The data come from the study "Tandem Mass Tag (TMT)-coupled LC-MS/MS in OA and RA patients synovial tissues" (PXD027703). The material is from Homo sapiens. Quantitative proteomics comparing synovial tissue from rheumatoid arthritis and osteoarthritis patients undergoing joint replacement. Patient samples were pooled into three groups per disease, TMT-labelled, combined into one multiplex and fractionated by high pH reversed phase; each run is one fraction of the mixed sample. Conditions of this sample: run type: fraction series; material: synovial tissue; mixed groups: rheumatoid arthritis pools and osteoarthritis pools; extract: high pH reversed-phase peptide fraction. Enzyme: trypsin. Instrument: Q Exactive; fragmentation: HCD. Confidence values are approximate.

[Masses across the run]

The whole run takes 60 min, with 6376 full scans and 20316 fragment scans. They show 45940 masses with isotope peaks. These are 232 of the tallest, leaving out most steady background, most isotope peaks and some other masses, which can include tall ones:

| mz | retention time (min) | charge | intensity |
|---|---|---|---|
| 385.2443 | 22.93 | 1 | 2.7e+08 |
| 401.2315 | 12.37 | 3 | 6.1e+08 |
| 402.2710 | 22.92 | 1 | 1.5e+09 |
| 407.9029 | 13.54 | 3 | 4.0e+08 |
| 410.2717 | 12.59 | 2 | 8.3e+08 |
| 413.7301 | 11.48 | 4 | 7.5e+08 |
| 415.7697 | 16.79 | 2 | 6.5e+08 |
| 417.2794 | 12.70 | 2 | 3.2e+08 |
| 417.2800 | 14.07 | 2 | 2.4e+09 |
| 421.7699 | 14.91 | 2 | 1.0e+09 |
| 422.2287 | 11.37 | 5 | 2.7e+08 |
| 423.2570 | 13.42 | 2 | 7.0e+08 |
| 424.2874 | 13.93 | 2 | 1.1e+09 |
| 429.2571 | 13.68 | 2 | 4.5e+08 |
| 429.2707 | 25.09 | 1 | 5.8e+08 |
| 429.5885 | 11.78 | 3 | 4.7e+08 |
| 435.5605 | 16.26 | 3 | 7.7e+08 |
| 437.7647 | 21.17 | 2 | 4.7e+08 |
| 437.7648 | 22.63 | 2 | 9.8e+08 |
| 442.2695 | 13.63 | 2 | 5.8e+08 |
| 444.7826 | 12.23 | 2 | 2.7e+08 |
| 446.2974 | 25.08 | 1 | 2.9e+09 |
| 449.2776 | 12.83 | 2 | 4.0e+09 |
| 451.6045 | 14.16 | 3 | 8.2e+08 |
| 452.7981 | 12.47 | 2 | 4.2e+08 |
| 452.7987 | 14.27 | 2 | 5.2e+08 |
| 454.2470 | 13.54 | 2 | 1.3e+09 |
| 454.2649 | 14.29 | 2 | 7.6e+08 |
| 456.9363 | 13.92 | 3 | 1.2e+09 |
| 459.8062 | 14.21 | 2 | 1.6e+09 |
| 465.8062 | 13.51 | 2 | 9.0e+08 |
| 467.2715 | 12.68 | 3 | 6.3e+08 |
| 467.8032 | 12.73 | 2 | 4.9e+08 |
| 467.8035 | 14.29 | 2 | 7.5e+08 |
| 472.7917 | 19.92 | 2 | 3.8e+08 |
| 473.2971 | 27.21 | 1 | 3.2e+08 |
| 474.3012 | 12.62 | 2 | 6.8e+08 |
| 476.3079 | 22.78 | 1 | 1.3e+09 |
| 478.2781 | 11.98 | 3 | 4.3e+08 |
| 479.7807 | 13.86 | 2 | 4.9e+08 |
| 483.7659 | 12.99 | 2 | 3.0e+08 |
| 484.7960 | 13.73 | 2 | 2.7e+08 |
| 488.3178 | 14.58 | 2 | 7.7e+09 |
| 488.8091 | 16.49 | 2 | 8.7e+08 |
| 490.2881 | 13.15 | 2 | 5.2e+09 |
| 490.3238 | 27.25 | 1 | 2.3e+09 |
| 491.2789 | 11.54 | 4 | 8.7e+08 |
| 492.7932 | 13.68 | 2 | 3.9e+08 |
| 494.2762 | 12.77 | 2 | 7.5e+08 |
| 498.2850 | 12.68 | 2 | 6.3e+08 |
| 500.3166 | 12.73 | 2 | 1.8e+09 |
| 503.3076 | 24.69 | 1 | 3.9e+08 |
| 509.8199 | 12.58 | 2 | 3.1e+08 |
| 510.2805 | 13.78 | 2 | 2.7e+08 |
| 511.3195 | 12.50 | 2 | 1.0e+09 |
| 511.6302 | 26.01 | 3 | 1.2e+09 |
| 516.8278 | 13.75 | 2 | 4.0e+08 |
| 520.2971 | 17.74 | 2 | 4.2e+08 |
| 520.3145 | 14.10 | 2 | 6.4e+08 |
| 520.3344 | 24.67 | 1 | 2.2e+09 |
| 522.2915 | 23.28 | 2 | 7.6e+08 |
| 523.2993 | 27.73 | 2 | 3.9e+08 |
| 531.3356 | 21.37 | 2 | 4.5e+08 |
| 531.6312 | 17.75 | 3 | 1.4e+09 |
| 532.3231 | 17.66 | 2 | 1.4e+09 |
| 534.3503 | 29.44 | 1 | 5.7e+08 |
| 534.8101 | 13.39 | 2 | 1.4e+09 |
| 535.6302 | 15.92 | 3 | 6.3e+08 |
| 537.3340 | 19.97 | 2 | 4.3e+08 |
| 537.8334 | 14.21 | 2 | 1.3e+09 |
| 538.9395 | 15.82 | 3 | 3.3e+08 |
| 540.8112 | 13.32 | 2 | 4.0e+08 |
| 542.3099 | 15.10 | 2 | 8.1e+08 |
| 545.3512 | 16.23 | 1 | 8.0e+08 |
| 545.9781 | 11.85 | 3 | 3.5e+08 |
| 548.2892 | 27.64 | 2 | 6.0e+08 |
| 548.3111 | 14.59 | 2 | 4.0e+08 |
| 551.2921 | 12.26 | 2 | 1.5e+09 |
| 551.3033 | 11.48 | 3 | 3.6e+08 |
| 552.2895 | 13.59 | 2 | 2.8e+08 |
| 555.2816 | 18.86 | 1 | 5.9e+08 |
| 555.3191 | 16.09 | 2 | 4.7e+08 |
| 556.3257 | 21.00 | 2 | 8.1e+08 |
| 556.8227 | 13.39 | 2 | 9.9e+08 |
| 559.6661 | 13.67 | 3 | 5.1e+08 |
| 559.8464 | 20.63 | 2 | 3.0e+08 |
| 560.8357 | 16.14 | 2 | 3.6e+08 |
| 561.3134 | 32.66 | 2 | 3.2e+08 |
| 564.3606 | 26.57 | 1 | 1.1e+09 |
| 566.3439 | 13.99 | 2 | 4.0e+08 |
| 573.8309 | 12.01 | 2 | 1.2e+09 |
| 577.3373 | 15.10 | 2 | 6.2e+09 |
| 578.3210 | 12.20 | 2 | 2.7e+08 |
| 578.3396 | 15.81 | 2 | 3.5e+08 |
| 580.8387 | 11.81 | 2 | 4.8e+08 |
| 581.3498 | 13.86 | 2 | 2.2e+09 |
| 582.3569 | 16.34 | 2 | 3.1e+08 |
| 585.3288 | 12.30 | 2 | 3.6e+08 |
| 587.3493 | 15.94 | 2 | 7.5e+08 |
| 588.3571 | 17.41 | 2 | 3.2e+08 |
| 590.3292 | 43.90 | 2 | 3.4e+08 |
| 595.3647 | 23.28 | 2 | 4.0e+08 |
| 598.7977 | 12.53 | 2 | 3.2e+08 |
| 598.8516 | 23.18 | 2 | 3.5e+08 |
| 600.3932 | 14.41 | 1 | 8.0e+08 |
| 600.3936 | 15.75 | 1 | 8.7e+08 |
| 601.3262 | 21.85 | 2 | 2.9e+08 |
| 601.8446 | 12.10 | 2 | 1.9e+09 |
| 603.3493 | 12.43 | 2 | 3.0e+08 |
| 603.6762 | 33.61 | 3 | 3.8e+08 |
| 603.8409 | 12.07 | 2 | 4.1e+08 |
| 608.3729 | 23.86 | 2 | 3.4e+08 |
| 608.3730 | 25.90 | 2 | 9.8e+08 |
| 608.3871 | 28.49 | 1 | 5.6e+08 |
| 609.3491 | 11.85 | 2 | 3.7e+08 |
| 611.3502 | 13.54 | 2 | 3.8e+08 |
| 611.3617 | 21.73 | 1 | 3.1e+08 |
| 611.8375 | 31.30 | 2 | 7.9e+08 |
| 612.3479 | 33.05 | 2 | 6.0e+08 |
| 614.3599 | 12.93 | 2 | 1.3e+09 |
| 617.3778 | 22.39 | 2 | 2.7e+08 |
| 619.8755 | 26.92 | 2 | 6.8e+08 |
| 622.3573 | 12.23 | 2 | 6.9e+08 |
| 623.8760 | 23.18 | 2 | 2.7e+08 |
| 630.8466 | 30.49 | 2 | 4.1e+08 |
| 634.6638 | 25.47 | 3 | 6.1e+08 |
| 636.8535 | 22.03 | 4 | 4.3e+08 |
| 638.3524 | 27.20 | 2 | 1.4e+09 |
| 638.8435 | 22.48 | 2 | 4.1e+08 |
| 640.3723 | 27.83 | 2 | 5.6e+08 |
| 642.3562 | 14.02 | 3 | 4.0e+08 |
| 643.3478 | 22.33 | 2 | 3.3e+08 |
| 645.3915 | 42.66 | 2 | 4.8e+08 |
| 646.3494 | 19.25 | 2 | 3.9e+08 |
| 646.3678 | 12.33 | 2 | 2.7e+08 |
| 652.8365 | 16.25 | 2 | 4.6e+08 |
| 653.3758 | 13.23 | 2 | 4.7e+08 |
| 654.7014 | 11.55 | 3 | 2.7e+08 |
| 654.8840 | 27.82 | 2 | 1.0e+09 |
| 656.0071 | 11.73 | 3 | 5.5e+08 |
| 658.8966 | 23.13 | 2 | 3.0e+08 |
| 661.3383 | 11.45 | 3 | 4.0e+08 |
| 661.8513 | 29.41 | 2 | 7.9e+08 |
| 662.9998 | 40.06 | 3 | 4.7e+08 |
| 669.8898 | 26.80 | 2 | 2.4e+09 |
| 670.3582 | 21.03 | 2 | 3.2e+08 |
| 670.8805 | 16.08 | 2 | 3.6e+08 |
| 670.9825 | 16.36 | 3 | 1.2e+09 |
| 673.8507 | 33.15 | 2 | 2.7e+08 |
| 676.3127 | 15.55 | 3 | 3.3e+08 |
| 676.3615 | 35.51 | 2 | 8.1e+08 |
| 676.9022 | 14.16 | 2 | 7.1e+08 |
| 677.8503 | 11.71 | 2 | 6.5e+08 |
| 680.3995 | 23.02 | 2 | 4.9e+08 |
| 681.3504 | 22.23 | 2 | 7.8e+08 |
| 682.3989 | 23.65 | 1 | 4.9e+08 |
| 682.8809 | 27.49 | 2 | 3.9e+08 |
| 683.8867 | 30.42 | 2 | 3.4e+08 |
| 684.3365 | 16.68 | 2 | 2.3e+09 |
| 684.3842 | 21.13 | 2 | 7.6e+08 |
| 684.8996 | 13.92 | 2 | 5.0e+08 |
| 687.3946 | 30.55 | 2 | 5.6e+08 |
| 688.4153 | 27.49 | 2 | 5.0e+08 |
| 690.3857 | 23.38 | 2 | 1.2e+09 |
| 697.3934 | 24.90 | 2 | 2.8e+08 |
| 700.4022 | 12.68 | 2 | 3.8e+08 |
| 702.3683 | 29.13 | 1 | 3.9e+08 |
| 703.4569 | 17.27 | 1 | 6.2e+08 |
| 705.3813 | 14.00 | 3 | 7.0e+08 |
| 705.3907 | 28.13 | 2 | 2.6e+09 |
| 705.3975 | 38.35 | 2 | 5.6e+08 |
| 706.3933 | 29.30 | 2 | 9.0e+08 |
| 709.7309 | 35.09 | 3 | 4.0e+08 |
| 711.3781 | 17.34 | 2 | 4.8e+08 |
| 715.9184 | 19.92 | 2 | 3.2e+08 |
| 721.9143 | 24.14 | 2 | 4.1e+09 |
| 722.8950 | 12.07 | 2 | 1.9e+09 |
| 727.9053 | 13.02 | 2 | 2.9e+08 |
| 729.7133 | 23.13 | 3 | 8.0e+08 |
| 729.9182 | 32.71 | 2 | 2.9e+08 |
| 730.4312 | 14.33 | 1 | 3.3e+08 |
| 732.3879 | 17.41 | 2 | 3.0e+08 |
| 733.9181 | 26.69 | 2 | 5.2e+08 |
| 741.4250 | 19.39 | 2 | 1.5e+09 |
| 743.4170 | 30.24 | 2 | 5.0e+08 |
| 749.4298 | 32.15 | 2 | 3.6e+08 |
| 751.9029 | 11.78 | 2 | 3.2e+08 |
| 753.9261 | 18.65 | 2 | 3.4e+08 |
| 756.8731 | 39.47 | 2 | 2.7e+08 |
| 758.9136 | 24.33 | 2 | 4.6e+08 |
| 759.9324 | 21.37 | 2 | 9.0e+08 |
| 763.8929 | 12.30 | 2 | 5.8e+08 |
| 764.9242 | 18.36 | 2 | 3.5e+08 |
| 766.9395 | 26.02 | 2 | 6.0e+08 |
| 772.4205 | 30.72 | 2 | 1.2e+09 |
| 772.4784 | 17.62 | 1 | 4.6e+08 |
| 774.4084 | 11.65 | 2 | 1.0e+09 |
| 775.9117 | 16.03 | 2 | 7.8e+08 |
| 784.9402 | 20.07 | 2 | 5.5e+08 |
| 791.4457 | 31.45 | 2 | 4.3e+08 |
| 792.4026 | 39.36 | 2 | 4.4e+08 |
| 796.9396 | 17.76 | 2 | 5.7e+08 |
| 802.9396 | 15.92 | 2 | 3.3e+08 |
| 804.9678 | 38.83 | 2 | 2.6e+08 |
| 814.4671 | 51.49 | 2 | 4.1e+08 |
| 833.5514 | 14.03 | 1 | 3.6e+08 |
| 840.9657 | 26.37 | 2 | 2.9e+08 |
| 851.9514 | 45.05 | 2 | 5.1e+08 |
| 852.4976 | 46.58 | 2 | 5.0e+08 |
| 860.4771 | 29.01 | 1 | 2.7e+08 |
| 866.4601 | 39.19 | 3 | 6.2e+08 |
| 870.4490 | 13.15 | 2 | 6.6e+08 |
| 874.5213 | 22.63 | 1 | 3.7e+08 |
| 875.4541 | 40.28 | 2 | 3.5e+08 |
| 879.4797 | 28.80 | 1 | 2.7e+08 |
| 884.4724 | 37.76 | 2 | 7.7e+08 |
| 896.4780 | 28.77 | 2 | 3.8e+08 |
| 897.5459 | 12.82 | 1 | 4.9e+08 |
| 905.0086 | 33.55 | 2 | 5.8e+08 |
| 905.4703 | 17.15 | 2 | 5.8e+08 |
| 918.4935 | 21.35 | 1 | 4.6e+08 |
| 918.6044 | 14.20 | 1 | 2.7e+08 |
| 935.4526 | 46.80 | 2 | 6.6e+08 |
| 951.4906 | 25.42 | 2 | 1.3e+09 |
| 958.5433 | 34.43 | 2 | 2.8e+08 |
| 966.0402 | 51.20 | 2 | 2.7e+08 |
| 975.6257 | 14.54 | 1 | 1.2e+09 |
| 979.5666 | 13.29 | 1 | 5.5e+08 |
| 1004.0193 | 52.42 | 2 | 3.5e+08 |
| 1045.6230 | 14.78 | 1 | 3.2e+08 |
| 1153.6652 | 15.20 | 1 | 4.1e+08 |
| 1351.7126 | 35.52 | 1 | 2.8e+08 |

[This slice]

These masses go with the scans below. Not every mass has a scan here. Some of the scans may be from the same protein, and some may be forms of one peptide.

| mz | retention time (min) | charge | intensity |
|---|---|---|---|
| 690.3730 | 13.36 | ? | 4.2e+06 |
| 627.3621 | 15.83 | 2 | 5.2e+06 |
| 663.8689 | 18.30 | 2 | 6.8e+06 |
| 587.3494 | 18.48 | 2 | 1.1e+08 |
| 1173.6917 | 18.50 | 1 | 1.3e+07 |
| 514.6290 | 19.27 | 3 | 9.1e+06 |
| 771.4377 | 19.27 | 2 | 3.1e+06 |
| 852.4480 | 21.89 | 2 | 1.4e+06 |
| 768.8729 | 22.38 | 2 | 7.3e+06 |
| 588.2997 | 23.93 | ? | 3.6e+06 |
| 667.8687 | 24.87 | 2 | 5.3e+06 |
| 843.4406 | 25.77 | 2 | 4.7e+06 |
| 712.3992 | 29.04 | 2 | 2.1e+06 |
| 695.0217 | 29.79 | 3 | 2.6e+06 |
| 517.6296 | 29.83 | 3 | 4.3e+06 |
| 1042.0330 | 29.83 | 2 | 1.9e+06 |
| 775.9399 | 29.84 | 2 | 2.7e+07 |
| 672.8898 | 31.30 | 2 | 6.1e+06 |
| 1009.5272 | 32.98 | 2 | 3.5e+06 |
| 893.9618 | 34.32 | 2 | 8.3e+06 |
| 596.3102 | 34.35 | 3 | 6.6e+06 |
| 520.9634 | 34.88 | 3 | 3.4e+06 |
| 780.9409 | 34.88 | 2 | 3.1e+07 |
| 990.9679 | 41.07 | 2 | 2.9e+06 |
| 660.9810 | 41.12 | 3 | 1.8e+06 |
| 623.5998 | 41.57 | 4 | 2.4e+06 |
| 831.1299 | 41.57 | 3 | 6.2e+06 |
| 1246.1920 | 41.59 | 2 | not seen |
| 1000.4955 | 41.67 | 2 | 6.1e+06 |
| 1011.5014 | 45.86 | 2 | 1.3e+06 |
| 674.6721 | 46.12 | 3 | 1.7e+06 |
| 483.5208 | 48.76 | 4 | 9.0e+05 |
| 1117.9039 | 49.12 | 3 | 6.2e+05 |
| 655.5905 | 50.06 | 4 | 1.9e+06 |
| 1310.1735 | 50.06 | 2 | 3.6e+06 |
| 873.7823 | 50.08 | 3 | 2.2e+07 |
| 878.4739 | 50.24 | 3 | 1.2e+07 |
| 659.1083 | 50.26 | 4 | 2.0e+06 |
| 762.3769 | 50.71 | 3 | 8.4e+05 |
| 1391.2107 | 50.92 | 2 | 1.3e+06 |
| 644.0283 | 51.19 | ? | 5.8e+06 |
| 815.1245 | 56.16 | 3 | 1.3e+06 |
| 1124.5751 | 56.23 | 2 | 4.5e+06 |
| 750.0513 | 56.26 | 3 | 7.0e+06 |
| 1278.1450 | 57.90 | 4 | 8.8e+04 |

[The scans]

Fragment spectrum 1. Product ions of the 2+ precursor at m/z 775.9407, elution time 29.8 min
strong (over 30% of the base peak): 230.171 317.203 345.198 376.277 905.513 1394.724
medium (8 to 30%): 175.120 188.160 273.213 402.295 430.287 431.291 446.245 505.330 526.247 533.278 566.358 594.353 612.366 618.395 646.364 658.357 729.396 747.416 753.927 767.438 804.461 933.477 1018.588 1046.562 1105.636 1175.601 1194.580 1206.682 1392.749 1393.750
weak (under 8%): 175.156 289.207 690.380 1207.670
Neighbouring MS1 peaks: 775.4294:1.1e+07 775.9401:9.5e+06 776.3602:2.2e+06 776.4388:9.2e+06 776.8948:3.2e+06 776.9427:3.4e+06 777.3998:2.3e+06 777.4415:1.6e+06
Match: [TMT6plex]-DTSITGELEK[TMT6plex]
Est. probability: 99%
Protein: Myosin-11 (MYH11, P35749)
Explained peaks: 230.171 whole tag; 317.203 a1; 345.198 b1; 376.277 y1; 446.245 b2; 533.278 b3; 646.364 b4; 729.396 b5-H2O; 747.416 b5; 804.461 y5; 905.513 y6; 933.477 b7; 1046.562 b8; 1105.636 y8; 1175.601 b9; 1206.682 y9

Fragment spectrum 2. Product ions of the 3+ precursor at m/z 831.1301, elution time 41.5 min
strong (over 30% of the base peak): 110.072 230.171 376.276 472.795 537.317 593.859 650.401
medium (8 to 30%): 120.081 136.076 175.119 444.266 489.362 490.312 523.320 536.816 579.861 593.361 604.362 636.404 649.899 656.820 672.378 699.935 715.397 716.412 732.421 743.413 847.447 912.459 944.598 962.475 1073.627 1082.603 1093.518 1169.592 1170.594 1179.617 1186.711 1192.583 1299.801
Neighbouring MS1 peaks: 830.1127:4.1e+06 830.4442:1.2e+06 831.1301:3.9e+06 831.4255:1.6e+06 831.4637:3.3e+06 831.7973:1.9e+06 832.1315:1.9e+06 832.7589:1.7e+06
Match: [TMT6plex]-K[TMT6plex]LEDEILVMDDQNNK[TMT6plex]
Est. probability: 99%
Protein: Myosin-11 (MYH11, P35749)
Explained peaks: 230.171 whole tag; 376.276 y1; 472.795 b4²⁺; 537.317 b5²⁺; 593.859 b6²⁺; 604.362 y3; 650.401 b7²⁺; 699.935 b8²⁺; 715.397 y4-NH3; 732.421 y4; 847.447 y5; 962.475 y6; 1073.627 b5; 1093.518 y7; 1186.711 b6; 1192.583 y8; 1299.801 b7

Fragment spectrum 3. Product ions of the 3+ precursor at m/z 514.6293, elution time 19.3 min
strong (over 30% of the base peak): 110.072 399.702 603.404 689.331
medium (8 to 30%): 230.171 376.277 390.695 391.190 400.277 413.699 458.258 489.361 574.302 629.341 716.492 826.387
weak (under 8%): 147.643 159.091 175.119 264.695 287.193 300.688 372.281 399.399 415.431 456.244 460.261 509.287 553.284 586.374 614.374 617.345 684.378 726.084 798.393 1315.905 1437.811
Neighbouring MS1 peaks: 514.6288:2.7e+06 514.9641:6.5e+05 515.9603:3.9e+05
Match: [TMT6plex]-TENDHINLK[TMT6plex]
Est. probability: 99%
Protein: Small ubiquitin-related modifier 3 (SUMO3, P55854)
Explained peaks: 110.072 imm H; 230.171 whole tag; 376.277 y1; 413.699 b5²⁺; 460.261 b2; 489.361 y2; 574.302 b3; 586.374 y3-NH3; 603.404 y3; 689.331 b4; 716.492 y4; 798.393 a5; 826.387 b5

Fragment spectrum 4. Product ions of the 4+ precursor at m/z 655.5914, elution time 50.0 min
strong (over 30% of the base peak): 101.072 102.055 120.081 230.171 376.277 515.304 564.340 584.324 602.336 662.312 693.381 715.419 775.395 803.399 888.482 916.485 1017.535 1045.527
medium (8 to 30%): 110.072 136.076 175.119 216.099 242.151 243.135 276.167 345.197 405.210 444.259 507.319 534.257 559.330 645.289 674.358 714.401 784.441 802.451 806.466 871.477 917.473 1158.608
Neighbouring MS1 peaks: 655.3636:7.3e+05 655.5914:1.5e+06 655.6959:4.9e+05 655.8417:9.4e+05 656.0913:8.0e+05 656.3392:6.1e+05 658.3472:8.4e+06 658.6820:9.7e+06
Match: [TMT6plex]-DVASLSSQLQDTQELLQEETR
Est. probability: 99%
Protein: Myosin-11 (MYH11, P35749)
Explained peaks: 101.072 imm Q; 102.055 imm E; 175.119 y1; 216.099 int. SQ; 230.171 whole tag; 242.151 int. QL; 243.135 int. EL; 276.167 y2; 345.197 b1; 405.210 y3; 515.304 b3; 534.257 y4; 584.324 b4-H2O; 602.336 b4; 645.289 y5-NH3; 662.312 y5; 715.419 b5; 775.395 y6; 784.441 b6-H2O; 802.451 b6; 871.477 b7-H2O; 888.482 y7; 1017.535 b8

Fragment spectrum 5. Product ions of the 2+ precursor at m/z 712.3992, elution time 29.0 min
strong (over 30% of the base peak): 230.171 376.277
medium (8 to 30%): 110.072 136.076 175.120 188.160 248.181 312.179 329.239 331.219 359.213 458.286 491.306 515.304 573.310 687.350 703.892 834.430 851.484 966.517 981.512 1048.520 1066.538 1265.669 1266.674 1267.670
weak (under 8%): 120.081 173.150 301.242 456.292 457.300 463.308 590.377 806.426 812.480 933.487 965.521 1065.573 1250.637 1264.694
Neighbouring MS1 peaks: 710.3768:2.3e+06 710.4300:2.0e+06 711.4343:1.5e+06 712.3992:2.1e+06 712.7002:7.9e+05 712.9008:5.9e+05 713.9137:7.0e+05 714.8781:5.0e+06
Match: [TMT6plex]-EVDNFVDK[TMT6plex]
Est. probability: 99%
Protein: Coatomer subunit delta (ARCN1, P48444)
Explained peaks: 120.081 imm F; 230.171 whole tag; 331.219 a1; 359.213 b1; 376.277 y1; 458.286 b2; 491.306 y2; 573.310 b3; 590.377 y3; 687.350 b4; 703.892 precursor-NH3²⁺; 806.426 a5; 834.430 b5; 851.484 y5; 933.487 b6; 966.517 y6; 1048.520 b7; 1065.573 y7

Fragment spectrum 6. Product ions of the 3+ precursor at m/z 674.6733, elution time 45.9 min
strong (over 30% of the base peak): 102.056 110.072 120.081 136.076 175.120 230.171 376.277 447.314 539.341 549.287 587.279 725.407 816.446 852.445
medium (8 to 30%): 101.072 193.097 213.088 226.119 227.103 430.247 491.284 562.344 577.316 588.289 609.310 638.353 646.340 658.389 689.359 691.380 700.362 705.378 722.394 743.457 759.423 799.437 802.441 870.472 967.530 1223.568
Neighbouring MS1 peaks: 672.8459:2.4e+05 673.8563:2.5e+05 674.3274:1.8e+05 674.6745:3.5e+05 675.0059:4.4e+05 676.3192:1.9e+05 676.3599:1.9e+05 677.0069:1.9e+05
Match: [TMT6plex]-FGDPLGYEDVIPEADR
Est. probability: 99%
Protein: Integrin alpha-M (ITGAM, P11215)
Explained peaks: 102.056 imm E; 120.081 imm F; 136.076 imm Y; 175.120 y1; 230.171 whole tag; 549.287 b3; 587.279 y5; 646.340 b4; 700.362 y6; 759.423 b5; 799.437 y7; 816.446 b6; 1223.568 b9

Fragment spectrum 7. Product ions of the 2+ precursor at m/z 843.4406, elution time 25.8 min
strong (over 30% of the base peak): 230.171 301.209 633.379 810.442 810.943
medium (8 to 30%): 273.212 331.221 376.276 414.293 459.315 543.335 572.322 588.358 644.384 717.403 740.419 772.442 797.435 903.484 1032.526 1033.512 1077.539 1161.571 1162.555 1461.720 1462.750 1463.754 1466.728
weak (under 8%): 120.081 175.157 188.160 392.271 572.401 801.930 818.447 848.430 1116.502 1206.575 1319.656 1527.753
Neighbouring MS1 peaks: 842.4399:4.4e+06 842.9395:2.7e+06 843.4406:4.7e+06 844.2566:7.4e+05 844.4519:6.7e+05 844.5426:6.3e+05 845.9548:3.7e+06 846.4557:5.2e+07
Match: [TMT6plex]-ALETQMEEM[Oxidation]K[TMT6plex] as its M+2 isotope
Est. probability: 99%
Protein: Myosin-11 (MYH11, P35749)
Explained peaks: 230.171 whole tag; 273.212 a1; 301.209 b1; 376.276 y1; 414.293 b2; 459.315 y2-CH4SO; 543.335 b3; 588.358 y3-CH4SO; 644.384 b4; 717.403 y4-CH4SO; 772.442 b5; 810.442 precursor-CH4SO²⁺; 810.943 precursor-CH4SO²⁺ isotope; 903.484 b6; 1032.526 b7; 1161.571 b8

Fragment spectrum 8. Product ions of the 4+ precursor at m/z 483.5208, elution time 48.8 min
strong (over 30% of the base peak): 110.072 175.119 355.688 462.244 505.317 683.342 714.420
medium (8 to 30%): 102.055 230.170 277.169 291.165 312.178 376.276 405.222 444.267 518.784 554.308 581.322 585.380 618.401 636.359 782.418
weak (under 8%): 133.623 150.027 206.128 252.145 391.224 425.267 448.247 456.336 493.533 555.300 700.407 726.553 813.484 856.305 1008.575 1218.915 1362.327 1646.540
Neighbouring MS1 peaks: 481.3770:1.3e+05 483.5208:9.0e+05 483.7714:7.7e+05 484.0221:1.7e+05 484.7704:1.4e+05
Match: [TMT6plex]-VDHEVNLLVEEIHR
Est. probability: 99%
Protein: Costars family protein ABRACL (ABRACL, Q9P1F3)
Explained peaks: 102.055 imm E; 110.072 imm H; 175.119 y1; 230.170 whole tag; 291.165 b3²⁺; 312.178 y2; 355.688 b4²⁺; 405.222 b5²⁺; 425.267 y3; 444.267 b2; 448.247 y7²⁺; 462.244 b6²⁺; 518.784 b7²⁺; 554.308 y4; 581.322 b3; 683.342 y5; 782.418 y6; 1008.575 y8

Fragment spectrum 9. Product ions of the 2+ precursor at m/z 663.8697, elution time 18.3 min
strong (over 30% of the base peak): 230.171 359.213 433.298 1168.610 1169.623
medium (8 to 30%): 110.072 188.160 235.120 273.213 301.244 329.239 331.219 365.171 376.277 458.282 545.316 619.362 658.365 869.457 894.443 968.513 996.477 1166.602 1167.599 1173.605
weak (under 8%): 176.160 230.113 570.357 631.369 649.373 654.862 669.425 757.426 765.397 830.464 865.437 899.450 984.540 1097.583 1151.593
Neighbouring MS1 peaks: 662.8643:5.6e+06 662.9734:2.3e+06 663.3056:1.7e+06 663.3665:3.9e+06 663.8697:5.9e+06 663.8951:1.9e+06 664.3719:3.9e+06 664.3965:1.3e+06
Match: [TMT6plex]-EVSYGEGK[TMT6plex]
Est. probability: 99%
Protein: Ras-related protein Rap-2b (RAP2B, P61225)
Explained peaks: 230.171 whole tag; 331.219 a1; 359.213 b1; 376.277 y1; 433.298 y2; 458.282 b2; 545.316 b3; 619.362 y4; 654.862 precursor-H2O²⁺; 765.397 b5; 869.457 y6; 894.443 b6

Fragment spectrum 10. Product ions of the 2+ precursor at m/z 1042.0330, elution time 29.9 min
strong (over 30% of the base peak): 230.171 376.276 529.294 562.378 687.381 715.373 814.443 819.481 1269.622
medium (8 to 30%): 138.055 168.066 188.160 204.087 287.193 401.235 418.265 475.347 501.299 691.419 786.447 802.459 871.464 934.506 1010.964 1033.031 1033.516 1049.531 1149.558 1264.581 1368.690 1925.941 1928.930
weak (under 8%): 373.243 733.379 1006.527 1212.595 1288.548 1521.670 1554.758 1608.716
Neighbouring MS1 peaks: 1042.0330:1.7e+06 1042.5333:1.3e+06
Match: [TMT6plex]-GNQWVGYDDQESVK[TMT6plex]
Est. probability: 99%
Protein: Chitinase-3-like protein 1 (CHI3L1, P36222)
Explained peaks: 230.171 whole tag; 287.193 b1; 373.243 a2; 376.276 y1; 401.235 b2; 475.347 y2; 501.299 a3; 529.294 b3; 562.378 y3; 687.381 a4; 691.419 y4; 715.373 b4; 786.447 a5; 802.459 y5-NH3; 814.443 b5; 819.481 y5; 871.464 b6; 934.506 y6; 1033.031 precursor-H2O²⁺; 1033.516 precursor-NH3²⁺; 1049.531 y7; 1149.558 b8; 1212.595 y8; 1264.581 b9; 1269.622 y9; 1368.690 y10; 1554.758 y11; 1608.716 b12

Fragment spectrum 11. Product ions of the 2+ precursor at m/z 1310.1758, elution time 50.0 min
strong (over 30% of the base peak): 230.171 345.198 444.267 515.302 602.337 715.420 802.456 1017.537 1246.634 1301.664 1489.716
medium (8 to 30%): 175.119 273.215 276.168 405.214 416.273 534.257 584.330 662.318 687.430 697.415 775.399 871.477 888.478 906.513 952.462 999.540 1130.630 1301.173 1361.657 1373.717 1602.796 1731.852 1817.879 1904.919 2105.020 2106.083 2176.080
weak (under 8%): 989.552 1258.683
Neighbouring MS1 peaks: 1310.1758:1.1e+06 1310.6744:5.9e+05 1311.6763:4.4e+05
The same neutral mass as scan 4, in a different charge state and at about the same time. Shared peaks include scan 4's b8, y1, y2, y3, y4, y5, y6 and y7.
Match: [TMT6plex]-DVASLSSQLQDTQELLQEETR
Est. probability: 99%
Protein: Myosin-11 (MYH11, P35749)
Explained peaks: 175.119 y1; 230.171 whole tag; 276.168 y2; 345.198 b1; 405.214 y3; 416.273 a2; 444.267 b2; 515.302 b3; 534.257 y4; 584.330 b4-H2O; 602.337 b4; 662.318 y5; 687.430 a5; 697.415 b5-H2O; 715.420 b5; 775.399 y6; 802.456 b6; 871.477 b7-H2O; 888.478 y7; 989.552 a8; 999.540 b8-H2O; 1017.537 b8; 1130.630 b9; 1246.634 y10; 1258.683 b10; 1301.173 precursor-H2O²⁺; 1301.664 precursor-NH3²⁺; 1361.657 y11; 1373.717 b11; 1489.716 y12; 1602.796 b13; 1731.852 b14; 1817.879 y15; 1904.919 y16; 2105.020 y18; 2176.080 y19

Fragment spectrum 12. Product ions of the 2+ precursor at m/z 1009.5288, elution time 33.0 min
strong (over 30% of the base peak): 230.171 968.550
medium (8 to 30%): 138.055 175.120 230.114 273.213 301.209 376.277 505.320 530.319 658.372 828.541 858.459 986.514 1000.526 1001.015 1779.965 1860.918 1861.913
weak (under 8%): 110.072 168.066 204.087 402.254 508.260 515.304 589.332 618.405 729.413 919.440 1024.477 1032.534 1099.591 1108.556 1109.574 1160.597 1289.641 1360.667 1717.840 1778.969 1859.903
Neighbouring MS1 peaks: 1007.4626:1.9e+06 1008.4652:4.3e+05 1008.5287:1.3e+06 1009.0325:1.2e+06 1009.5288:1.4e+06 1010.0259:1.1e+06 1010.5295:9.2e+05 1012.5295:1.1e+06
Match: [TMT6plex]-ATQQAEQLSNELATER
Est. probability: 99%
Protein: Myosin-11 (MYH11, P35749)
Explained peaks: 175.120 y1; 230.171 whole tag; 273.213 a1; 301.209 b1; 402.254 b2; 508.260 y9-NH3²⁺; 530.319 b3; 589.332 y5; 658.372 b4; 729.413 b5; 858.459 b6; 919.440 y8; 986.514 b7; 1000.526 precursor-H2O²⁺; 1001.015 precursor-NH3²⁺; 1032.534 y9; 1099.591 b8; 1160.597 y10; 1289.641 y11; 1360.667 y12; 1717.840 y15

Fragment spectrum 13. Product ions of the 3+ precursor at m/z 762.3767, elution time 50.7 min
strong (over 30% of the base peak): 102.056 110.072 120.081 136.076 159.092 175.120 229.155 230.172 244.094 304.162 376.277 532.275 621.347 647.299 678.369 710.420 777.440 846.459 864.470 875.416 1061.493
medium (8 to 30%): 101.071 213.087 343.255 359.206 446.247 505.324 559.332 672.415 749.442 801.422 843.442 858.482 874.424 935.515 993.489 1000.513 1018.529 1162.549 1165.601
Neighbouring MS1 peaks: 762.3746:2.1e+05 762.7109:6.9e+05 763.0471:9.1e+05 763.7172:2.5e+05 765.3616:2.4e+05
Match: [TMT6plex]-LYDGVSATSTWLDDVEER
Est. probability: 99%
Protein: Nesprin-1 (SYNE1, Q8NF91)
Explained peaks: 102.056 imm E; 136.076 imm Y; 159.092 imm W; 175.120 y1; 230.172 whole tag; 304.162 y2; 343.255 b1; 532.275 y4; 621.347 b3; 647.299 y5; 678.369 b4; 749.442 a5; 777.440 b5; 846.459 b6-H2O; 864.470 b6; 875.416 y7; 935.515 b7; 1061.493 y8; 1162.549 y9

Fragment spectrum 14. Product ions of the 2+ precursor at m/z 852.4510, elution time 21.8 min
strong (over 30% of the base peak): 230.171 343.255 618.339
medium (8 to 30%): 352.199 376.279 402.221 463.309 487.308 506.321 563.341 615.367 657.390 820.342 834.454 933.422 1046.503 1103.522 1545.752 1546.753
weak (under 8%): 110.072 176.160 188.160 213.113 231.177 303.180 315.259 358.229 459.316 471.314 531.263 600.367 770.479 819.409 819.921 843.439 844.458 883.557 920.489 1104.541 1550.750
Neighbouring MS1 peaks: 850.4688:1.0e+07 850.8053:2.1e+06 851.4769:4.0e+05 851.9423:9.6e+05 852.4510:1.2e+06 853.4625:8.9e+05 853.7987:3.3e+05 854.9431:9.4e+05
Match: [TMT6plex]-GDEC[Carbamidomethyl]ELLGHSK[TMT6plex] as its M+1 isotope
Est. probability: 99%
Protein: Elongation factor Tu, mitochondrial (TUFM, P49411)
Explained peaks: 110.072 imm H; 230.171 whole tag; 231.177 whole tag isotope; 376.279 y1; 402.221 b2; 463.309 y2; 531.263 b3; 600.367 y3; 657.390 y4; 770.479 y5; 820.342 b5; 843.439 precursor-NH3²⁺; 883.557 y6; 933.422 b6; 1046.503 b7; 1103.522 b8

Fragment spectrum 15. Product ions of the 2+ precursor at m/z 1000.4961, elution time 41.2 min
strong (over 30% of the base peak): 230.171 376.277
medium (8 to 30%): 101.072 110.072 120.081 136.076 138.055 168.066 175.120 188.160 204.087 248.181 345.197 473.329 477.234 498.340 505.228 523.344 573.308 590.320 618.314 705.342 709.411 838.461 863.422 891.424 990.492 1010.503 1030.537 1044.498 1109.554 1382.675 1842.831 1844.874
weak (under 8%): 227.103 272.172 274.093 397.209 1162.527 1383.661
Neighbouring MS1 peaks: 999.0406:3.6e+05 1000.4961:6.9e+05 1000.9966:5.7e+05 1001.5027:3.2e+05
Match: [TMT6plex]-DC[Carbamidomethyl]ISWVGDEGEFK[TMT6plex]
Est. probability: 99%
Protein: GA-binding protein alpha chain (GABPA, Q06546)
Explained peaks: 120.081 imm F; 230.171 whole tag; 345.197 b1; 376.277 y1; 477.234 y6²⁺; 505.228 b2; 523.344 y2; 590.320 a3; 618.314 b3; 705.342 b4; 709.411 y4; 838.461 y5; 863.422 a5; 891.424 b5; 990.492 b6; 1010.503 y7; 1109.554 y8; 1162.527 b8; 1382.675 y10

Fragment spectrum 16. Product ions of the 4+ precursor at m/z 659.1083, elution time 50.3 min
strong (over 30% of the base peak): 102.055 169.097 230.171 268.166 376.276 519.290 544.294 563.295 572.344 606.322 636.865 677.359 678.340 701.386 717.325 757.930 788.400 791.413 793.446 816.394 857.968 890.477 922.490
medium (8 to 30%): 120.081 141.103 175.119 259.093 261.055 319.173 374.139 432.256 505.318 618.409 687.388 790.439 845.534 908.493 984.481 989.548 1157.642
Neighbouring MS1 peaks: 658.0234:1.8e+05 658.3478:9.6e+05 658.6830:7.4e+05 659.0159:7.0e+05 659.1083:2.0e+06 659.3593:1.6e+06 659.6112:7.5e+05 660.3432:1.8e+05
Match: [TMT6plex]-QADLEK[TMT6plex]EELAEELASSLSGR
Est. probability: 99%
Protein: Myosin-11 (MYH11, P35749)
Explained peaks: 102.055 imm E; 175.119 y1; 230.171 whole tag; 259.093 int. EE; 319.173 y3; 432.256 y4; 519.290 y5; 544.294 b3; 572.344 b6²⁺; 606.322 y6; 636.865 b7²⁺; 677.359 y7; 701.386 b8²⁺; 757.930 b9²⁺; 790.439 y8; 793.446 b10²⁺; 857.968 b11²⁺; 922.490 b12²⁺

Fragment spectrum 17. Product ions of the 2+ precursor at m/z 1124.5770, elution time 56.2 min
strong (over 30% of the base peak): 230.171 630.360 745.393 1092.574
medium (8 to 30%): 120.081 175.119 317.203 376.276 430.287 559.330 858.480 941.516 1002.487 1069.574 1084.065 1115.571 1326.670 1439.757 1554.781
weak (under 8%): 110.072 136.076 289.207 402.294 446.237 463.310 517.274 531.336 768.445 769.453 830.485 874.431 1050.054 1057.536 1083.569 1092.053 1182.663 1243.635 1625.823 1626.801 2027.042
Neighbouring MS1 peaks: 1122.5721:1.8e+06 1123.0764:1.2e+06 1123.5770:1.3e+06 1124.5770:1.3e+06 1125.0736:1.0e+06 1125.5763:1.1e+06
Match: [TMT6plex]-SLEADLM[Oxidation]QLQEDLAAAER
Est. probability: 98%
Protein: Myosin-11 (MYH11, P35749)
Explained peaks: 175.119 y1; 230.171 whole tag; 289.207 a1; 317.203 b1; 402.294 a2; 430.287 b2; 446.237 y4; 517.274 y5; 531.336 a3; 559.330 b3; 745.393 b5; 830.485 a6; 858.480 b6; 874.431 y8; 941.516 b7-CH4SO; 1002.487 y9; 1069.574 b8-CH4SO; 1092.574 precursor-CH4SO²⁺; 1115.571 y10; 1182.663 b9-CH4SO; 1243.635 y11; 1326.670 y12-CH4SO; 1439.757 y13-CH4SO; 1554.781 y14-CH4SO; 1625.823 y15-CH4SO

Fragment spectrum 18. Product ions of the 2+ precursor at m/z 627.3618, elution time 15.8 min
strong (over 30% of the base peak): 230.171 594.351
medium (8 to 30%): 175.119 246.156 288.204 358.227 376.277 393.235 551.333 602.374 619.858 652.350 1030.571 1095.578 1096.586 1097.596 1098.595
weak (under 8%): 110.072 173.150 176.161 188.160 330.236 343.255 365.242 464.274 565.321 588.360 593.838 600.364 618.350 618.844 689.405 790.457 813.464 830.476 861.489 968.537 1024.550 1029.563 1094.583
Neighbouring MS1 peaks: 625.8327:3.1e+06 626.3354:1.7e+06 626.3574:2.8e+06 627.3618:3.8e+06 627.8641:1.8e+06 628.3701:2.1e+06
Match: [TMT6plex]-YATSPEK[TMT6plex]
Est. probability: 98%
Protein: Aggrecan core protein (ACAN, P16112)
Explained peaks: 230.171 whole tag; 365.242 a1; 376.277 y1; 393.235 b1; 464.274 b2; 565.321 b3; 602.374 y3; 618.350 precursor-H2O²⁺; 618.844 precursor-NH3²⁺; 652.350 b4; 689.405 y4; 790.457 y5; 861.489 y6

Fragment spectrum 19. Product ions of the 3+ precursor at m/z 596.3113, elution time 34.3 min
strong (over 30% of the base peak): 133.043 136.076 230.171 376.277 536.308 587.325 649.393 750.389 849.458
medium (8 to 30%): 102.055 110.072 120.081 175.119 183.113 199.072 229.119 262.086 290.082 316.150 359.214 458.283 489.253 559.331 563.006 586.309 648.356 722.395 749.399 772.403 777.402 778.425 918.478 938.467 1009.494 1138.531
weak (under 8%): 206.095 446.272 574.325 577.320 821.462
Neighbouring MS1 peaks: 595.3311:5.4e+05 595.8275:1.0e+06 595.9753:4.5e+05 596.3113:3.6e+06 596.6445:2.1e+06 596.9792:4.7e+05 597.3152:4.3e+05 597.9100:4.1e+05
Match: [TMT6plex]-EVEYVC[Carbamidomethyl]ELC[Carbamidomethyl]K[TMT6plex]
Est. probability: 99%
Protein: LIM and cysteine-rich domains protein 1 (LMCD1, Q9NZU5)
Explained peaks: 102.055 imm E; 133.043 imm C(cam); 136.076 imm Y; 229.119 int. VE; 230.171 whole tag; 262.086 int. C[Carbamidomethyl]E-CO; 290.082 int. C[Carbamidomethyl]E; 359.214 b1; 376.277 y1; 458.283 b2; 536.308 y2; 559.331 a3; 587.325 b3; 649.393 y3; 722.395 a4; 750.389 b4; 821.462 a5; 849.458 b5; 938.467 y5; 1009.494 b6; 1138.531 b7

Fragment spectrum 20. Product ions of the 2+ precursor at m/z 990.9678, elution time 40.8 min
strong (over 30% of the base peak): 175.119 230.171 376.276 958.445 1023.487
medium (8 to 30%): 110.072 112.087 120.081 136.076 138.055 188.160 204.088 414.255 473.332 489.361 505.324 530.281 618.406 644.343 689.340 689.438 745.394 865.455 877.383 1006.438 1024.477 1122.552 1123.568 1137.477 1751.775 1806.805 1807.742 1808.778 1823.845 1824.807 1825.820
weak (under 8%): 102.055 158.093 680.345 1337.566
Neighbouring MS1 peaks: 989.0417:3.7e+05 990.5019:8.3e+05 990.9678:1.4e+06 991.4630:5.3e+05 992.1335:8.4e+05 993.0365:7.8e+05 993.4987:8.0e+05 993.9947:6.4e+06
Match: [TMT6plex]-PSTETYDVYC[Carbamidomethyl]FVDR
Est. probability: 90%
Protein: Aggrecan core protein (ACAN, P16112)
Explained peaks: 102.055 imm E; 112.087 imm R-NH3; 120.081 imm F; 136.076 imm Y; 158.093 y1-NH3; 175.119 y1; 230.171 whole tag; 414.255 b2; 644.343 b4; 745.394 b5; 958.445 y7; 1023.487 b7; 1122.552 b8; 1337.566 y10; 1806.805 b13

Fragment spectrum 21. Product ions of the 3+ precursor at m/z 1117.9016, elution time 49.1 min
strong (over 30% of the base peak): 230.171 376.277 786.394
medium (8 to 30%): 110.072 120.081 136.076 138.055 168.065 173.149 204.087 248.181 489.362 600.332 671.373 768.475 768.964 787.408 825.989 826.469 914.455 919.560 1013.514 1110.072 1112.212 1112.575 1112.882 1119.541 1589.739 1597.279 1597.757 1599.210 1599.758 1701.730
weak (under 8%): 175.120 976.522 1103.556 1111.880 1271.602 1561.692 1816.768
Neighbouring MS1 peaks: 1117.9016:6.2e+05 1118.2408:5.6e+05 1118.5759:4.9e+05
Match: [TMT6plex]-PSWADQVEEEGEDDK[TMT6plex]C[Carbamidomethyl]VTSELLK[TMT6plex]
Est. probability: 99%
Protein: Eukaryotic translation initiation factor 3 subunit G (EIF3G, O75821)
Explained peaks: 230.171 whole tag; 376.277 y1; 489.362 y2; 600.332 b3; 671.373 b4; 768.475 y9²⁺; 786.394 b5; 825.989 y10²⁺; 914.455 b6; 919.560 y6; 976.522 y13²⁺; 1013.514 b7; 1111.880 precursor-H2O³⁺; 1112.212 precursor-NH3³⁺; 1271.602 b9; 1701.730 b13; 1816.768 b14

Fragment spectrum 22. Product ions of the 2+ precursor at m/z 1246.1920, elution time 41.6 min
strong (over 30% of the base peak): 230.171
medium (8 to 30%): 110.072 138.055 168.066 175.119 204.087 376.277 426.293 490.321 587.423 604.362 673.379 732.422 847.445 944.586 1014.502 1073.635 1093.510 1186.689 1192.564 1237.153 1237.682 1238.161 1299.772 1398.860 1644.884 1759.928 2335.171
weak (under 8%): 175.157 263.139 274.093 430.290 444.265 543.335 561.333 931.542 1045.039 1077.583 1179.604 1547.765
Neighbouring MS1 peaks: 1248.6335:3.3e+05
The same neutral mass as scan 2, in a different charge state and at about the same time. Recurring here: that scan's b6, b7, y1, y3, y4, y5, y7 and y8.
Match: [TMT6plex]-K[TMT6plex]LEDEILVMDDQNNK[TMT6plex]
Est. probability: 99%
Protein: Myosin-11 (MYH11, P35749)
Explained peaks: 230.171 whole tag; 376.277 y1; 490.321 y2; 587.423 b1; 604.362 y3; 732.422 y4; 847.445 y5; 944.586 b4; 1073.635 b5; 1093.510 y7; 1186.689 b6; 1192.564 y8; 1237.682 precursor-NH3²⁺; 1299.772 b7; 1398.860 b8; 1547.765 y11; 1759.928 b11

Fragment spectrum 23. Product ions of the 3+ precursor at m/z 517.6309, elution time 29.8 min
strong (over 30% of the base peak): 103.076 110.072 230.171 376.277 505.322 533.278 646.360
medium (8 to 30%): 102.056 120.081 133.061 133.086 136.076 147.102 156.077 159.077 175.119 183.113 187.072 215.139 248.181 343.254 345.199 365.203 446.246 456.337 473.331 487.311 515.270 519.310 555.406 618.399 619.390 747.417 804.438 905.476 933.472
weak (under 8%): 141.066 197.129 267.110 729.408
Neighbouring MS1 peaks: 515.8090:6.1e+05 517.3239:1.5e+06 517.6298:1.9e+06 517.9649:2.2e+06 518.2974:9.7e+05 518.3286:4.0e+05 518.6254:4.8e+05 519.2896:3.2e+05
The same neutral mass as scan 1, in a different charge state and at about the same time. Recurring here: that scan's b1, b2, b3, b4, b5, b7 and y1.
Match: [TMT6plex]-DTSITGELEK[TMT6plex]
Est. probability: 99%
Protein: Myosin-11 (MYH11, P35749)
Explained peaks: 102.056 imm E; 141.066 int. TG-H2O; 159.077 int. TG; 187.072 int. GE; 197.129 int. IT-H2O; 215.139 int. IT; 230.171 whole tag; 345.199 b1; 376.277 y1; 446.246 b2; 487.311 y2-H2O; 505.322 y2; 515.270 b3-H2O; 533.278 b3; 618.399 y3; 646.360 b4; 729.408 b5-H2O; 747.417 b5; 804.438 b6; 905.476 a7; 933.472 b7

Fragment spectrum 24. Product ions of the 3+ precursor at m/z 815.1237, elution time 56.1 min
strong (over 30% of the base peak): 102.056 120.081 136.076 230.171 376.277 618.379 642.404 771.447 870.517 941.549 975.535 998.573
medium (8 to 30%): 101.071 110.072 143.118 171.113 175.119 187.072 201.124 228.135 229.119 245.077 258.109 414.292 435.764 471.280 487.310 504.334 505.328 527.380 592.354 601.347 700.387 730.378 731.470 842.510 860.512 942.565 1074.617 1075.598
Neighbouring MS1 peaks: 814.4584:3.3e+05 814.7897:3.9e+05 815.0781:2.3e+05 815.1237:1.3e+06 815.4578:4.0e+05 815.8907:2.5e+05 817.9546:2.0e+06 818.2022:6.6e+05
Match: [TMT6plex]-AILDEVAGLGEAVDELNQK[TMT6plex] as its M+1 isotope
Est. probability: 99%
Protein: Nesprin-1 (SYNE1, Q8NF91)
Explained peaks: 101.071 imm Q; 102.056 imm E; 143.118 int. VA-CO; 171.113 int. VA; 187.072 int. GE; 201.124 int. LD-CO; 228.135 int. LN; 229.119 int. LD; 230.171 whole tag; 245.077 int. DE; 258.109 int. GEA; 376.277 y1; 414.292 b2; 487.310 y2-NH3; 504.334 y2; 527.380 b3; 601.347 y3-NH3; 618.379 y3; 642.404 b4; 731.470 y4; 771.447 b5; 860.512 y5; 870.517 b6; 941.549 b7; 975.535 y6; 998.573 b8

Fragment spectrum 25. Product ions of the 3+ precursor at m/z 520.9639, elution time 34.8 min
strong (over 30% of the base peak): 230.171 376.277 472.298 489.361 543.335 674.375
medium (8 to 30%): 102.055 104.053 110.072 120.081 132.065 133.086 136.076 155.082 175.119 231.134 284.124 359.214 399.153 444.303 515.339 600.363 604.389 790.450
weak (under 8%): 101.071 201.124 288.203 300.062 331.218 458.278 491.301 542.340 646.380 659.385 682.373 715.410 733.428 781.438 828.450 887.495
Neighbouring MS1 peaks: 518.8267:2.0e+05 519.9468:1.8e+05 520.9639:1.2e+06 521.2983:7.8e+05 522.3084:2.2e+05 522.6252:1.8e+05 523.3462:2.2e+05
Match: [TMT6plex]-ELAMPGEDLK[TMT6plex]
Est. probability: 99%
Protein: Elongation factor Tu, mitochondrial (TUFM, P49411)
Explained peaks: 102.055 imm E; 104.053 imm M; 155.082 int. PG; 230.171 whole tag; 284.124 int. PGE; 331.218 a1; 359.214 b1; 376.277 y1; 399.153 int. PGED; 444.303 a2; 472.298 b2; 489.361 y2; 515.339 a3; 543.335 b3; 604.389 y3; 646.380 a4; 674.375 b4; 733.428 y4; 790.450 y5; 828.450 b6

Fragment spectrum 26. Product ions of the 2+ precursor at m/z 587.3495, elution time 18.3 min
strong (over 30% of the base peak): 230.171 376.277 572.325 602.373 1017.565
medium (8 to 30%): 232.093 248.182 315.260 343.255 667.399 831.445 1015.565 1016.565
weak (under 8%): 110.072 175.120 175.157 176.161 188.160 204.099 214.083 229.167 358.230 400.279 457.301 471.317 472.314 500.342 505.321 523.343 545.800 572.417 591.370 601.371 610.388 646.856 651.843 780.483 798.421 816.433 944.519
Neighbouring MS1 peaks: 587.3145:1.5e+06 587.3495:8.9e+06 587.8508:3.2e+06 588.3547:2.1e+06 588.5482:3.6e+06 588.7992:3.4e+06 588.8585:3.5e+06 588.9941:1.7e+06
Match: [TMT6plex]-LGGDPEK[TMT6plex]
Est. probability: 99%
Protein: Cytoplasmic aconitate hydratase (ACO1, P21399) (or a close relative)
Explained peaks: 230.171 whole tag; 315.260 a1; 343.255 b1; 376.277 y1; 400.279 b2; 457.301 b3; 505.321 y2; 572.325 b4; 602.373 y3; 798.421 b6; 831.445 y6

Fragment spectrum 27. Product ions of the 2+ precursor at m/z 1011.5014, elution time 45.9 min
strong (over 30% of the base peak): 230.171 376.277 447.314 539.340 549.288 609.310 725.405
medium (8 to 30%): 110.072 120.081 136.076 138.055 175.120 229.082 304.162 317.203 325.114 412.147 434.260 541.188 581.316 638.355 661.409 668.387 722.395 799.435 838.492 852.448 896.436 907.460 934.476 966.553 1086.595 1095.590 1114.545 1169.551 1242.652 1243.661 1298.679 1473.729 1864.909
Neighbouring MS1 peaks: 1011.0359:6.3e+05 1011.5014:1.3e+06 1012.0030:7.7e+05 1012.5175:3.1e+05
The same neutral mass as scan 6, at another charge and at about the same time. Shared peaks include that scan's b3, y1 and y7.
Match: [TMT6plex]-FGDPLGYEDVIPEADR
Est. probability: 90%
Protein: Integrin alpha-M (ITGAM, P11215)
Explained peaks: 120.081 imm F; 136.076 imm Y; 175.120 y1; 230.171 whole tag; 434.260 b2; 549.288 b3; 799.435 y7; 1473.729 y13

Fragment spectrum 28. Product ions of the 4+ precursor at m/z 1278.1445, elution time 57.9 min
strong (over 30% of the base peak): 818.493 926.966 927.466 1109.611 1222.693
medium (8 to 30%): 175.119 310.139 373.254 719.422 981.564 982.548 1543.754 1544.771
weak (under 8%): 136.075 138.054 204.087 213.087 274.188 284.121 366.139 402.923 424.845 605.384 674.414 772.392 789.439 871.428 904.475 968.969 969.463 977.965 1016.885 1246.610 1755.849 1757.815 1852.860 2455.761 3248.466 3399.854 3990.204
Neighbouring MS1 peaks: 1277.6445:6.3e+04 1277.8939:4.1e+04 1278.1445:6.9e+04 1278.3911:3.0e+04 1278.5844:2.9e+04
Match: not identified

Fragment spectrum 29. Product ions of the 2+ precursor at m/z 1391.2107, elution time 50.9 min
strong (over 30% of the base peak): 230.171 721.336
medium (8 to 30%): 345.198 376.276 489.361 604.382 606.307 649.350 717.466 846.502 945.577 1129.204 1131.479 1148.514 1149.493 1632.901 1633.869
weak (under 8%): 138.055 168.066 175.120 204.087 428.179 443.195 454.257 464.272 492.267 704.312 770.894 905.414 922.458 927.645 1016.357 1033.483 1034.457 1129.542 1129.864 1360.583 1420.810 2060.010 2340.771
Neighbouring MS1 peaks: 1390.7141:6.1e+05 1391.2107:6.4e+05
Match: [TMT6plex]-DFNDPSQDPDFTQVVELDLK[TMT6plex] as its M+1 isotope
Est. probability: 99%
Protein: Cytoplasmic aconitate hydratase (ACO1, P21399)
Explained peaks: 230.171 whole tag; 345.198 b1; 376.276 y1; 428.179 int. DPSQ; 464.272 a2; 489.361 y2; 492.267 b2; 604.382 y3; 606.307 b3; 704.312 b4-NH3; 717.466 y4; 721.336 b4; 846.502 y5; 905.414 b6; 945.577 y6; 1033.483 b7; 1131.479 b8-NH3; 1148.514 b8; 1360.583 b10; 1420.810 y10; 1632.901 y12

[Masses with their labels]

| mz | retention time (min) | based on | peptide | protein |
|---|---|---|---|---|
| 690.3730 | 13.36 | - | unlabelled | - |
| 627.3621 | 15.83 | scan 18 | [TMT6plex]-YATSPEK[TMT6plex] | ACAN |
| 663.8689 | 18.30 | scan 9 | [TMT6plex]-EVSYGEGK[TMT6plex] | RAP2B |
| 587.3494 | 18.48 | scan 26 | [TMT6plex]-LGGDPEK[TMT6plex] | ACO1 (or a close relative) |
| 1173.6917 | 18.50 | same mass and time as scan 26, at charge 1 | [TMT6plex]-LGGDPEK[TMT6plex] | ACO1 (or a close relative) |
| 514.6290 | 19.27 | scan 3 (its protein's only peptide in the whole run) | [TMT6plex]-TENDHINLK[TMT6plex] | SUMO3 (rests on one peptide) |
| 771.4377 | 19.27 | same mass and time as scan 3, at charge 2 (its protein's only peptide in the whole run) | [TMT6plex]-TENDHINLK[TMT6plex] | SUMO3 (rests on one peptide) |
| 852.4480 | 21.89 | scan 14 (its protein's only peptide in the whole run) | [TMT6plex]-GDEC[Carbamidomethyl]ELLGHSK[TMT6plex] as its M+1 isotope | TUFM (rests on one peptide) |
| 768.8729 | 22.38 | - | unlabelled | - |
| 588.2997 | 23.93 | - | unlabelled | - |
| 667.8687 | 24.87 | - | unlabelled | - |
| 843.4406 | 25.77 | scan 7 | [TMT6plex]-ALETQMEEM[Oxidation]K[TMT6plex] as its M+2 isotope | MYH11 |
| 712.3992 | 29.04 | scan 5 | [TMT6plex]-EVDNFVDK[TMT6plex] | ARCN1 |
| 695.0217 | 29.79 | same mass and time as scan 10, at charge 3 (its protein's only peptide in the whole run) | [TMT6plex]-GNQWVGYDDQESVK[TMT6plex] | CHI3L1 (rests on one peptide) |
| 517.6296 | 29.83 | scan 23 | [TMT6plex]-DTSITGELEK[TMT6plex] | MYH11 |
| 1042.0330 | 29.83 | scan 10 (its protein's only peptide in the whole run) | [TMT6plex]-GNQWVGYDDQESVK[TMT6plex] | CHI3L1 (rests on one peptide) |
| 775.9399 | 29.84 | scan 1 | [TMT6plex]-DTSITGELEK[TMT6plex] | MYH11 |
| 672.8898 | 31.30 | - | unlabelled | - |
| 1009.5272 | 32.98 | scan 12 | [TMT6plex]-ATQQAEQLSNELATER | MYH11 |
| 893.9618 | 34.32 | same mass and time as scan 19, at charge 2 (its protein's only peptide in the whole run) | [TMT6plex]-EVEYVC[Carbamidomethyl]ELC[Carbamidomethyl]K[TMT6plex] | LMCD1 (rests on one peptide) |
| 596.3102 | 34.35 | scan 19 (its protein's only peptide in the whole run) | [TMT6plex]-EVEYVC[Carbamidomethyl]ELC[Carbamidomethyl]K[TMT6plex] | LMCD1 (rests on one peptide) |
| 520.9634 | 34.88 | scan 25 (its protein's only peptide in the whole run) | [TMT6plex]-ELAMPGEDLK[TMT6plex] | TUFM (rests on one peptide) |
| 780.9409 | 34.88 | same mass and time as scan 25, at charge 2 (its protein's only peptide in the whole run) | [TMT6plex]-ELAMPGEDLK[TMT6plex] | TUFM (rests on one peptide) |
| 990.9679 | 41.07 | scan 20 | [TMT6plex]-PSTETYDVYC[Carbamidomethyl]FVDR | ACAN |
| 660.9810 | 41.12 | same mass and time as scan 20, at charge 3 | [TMT6plex]-PSTETYDVYC[Carbamidomethyl]FVDR | ACAN |
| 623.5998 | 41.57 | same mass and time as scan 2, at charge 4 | [TMT6plex]-K[TMT6plex]LEDEILVMDDQNNK[TMT6plex] | MYH11 |
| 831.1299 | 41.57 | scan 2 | [TMT6plex]-K[TMT6plex]LEDEILVMDDQNNK[TMT6plex] | MYH11 |
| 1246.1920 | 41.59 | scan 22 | [TMT6plex]-K[TMT6plex]LEDEILVMDDQNNK[TMT6plex] | MYH11 |
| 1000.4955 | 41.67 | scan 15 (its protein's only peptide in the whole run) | [TMT6plex]-DC[Carbamidomethyl]ISWVGDEGEFK[TMT6plex] | GABPA (rests on one peptide) |
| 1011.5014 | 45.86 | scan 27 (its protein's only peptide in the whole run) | [TMT6plex]-FGDPLGYEDVIPEADR | ITGAM (rests on one peptide) |
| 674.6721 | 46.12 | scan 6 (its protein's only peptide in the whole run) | [TMT6plex]-FGDPLGYEDVIPEADR | ITGAM (rests on one peptide) |
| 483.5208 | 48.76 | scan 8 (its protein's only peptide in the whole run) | [TMT6plex]-VDHEVNLLVEEIHR | ABRACL (rests on one peptide) |
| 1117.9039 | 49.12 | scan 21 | [TMT6plex]-PSWADQVEEEGEDDK[TMT6plex]C[Carbamidomethyl]VTSELLK[TMT6plex] | EIF3G |
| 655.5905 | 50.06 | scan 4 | [TMT6plex]-DVASLSSQLQDTQELLQEETR | MYH11 |
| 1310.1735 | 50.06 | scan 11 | [TMT6plex]-DVASLSSQLQDTQELLQEETR | MYH11 |
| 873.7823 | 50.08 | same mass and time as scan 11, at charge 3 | [TMT6plex]-DVASLSSQLQDTQELLQEETR | MYH11 |
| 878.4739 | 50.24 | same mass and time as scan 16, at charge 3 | [TMT6plex]-QADLEK[TMT6plex]EELAEELASSLSGR | MYH11 |
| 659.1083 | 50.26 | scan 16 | [TMT6plex]-QADLEK[TMT6plex]EELAEELASSLSGR | MYH11 |
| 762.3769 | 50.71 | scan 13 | [TMT6plex]-LYDGVSATSTWLDDVEER | SYNE1 |
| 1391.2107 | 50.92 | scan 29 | [TMT6plex]-DFNDPSQDPDFTQVVELDLK[TMT6plex] as its M+1 isotope | ACO1 |
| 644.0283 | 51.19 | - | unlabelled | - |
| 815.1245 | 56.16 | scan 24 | [TMT6plex]-AILDEVAGLGEAVDELNQK[TMT6plex] as its M+1 isotope | SYNE1 |
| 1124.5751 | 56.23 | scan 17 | [TMT6plex]-SLEADLM[Oxidation]QLQEDLAAAER | MYH11 |
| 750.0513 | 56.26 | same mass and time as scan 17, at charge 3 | [TMT6plex]-SLEADLM[Oxidation]QLQEDLAAAER | MYH11 |
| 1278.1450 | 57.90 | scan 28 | unlabelled | - |

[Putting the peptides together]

- Scans 1, 2, 4, 7, 11, 12, 16, 17, 22 and 23: 7 peptides of Myosin-11 (MYH11, P35749). These scans cover residues 207-216, 982-996, 1309-1329, 1536-1545, 1684-1701, 1705-1724 and 1762-1777 of its 1972 residues.
- Scans 13 and 24: 2 peptides of Nesprin-1 (SYNE1, Q8NF91). These scans cover residues 4718-4736 and 6383-6400 of its 8797 residues.
- Scans 14 and 25: 2 peptides of Elongation factor Tu, mitochondrial (TUFM, P49411). These scans cover residues 290-300 and 399-408 of its 455 residues.
- Scans 18 and 20: 2 peptides of Aggrecan core protein (ACAN, P16112). These scans cover residues 257-263 and 562-575 of its 2530 residues.
- Scans 26 and 29: 2 peptides of Cytoplasmic aconitate hydratase (ACO1, P21399). These scans cover residues 107-113 and 345-364 of its 889 residues. 1 of the peptides could also come from a close relative.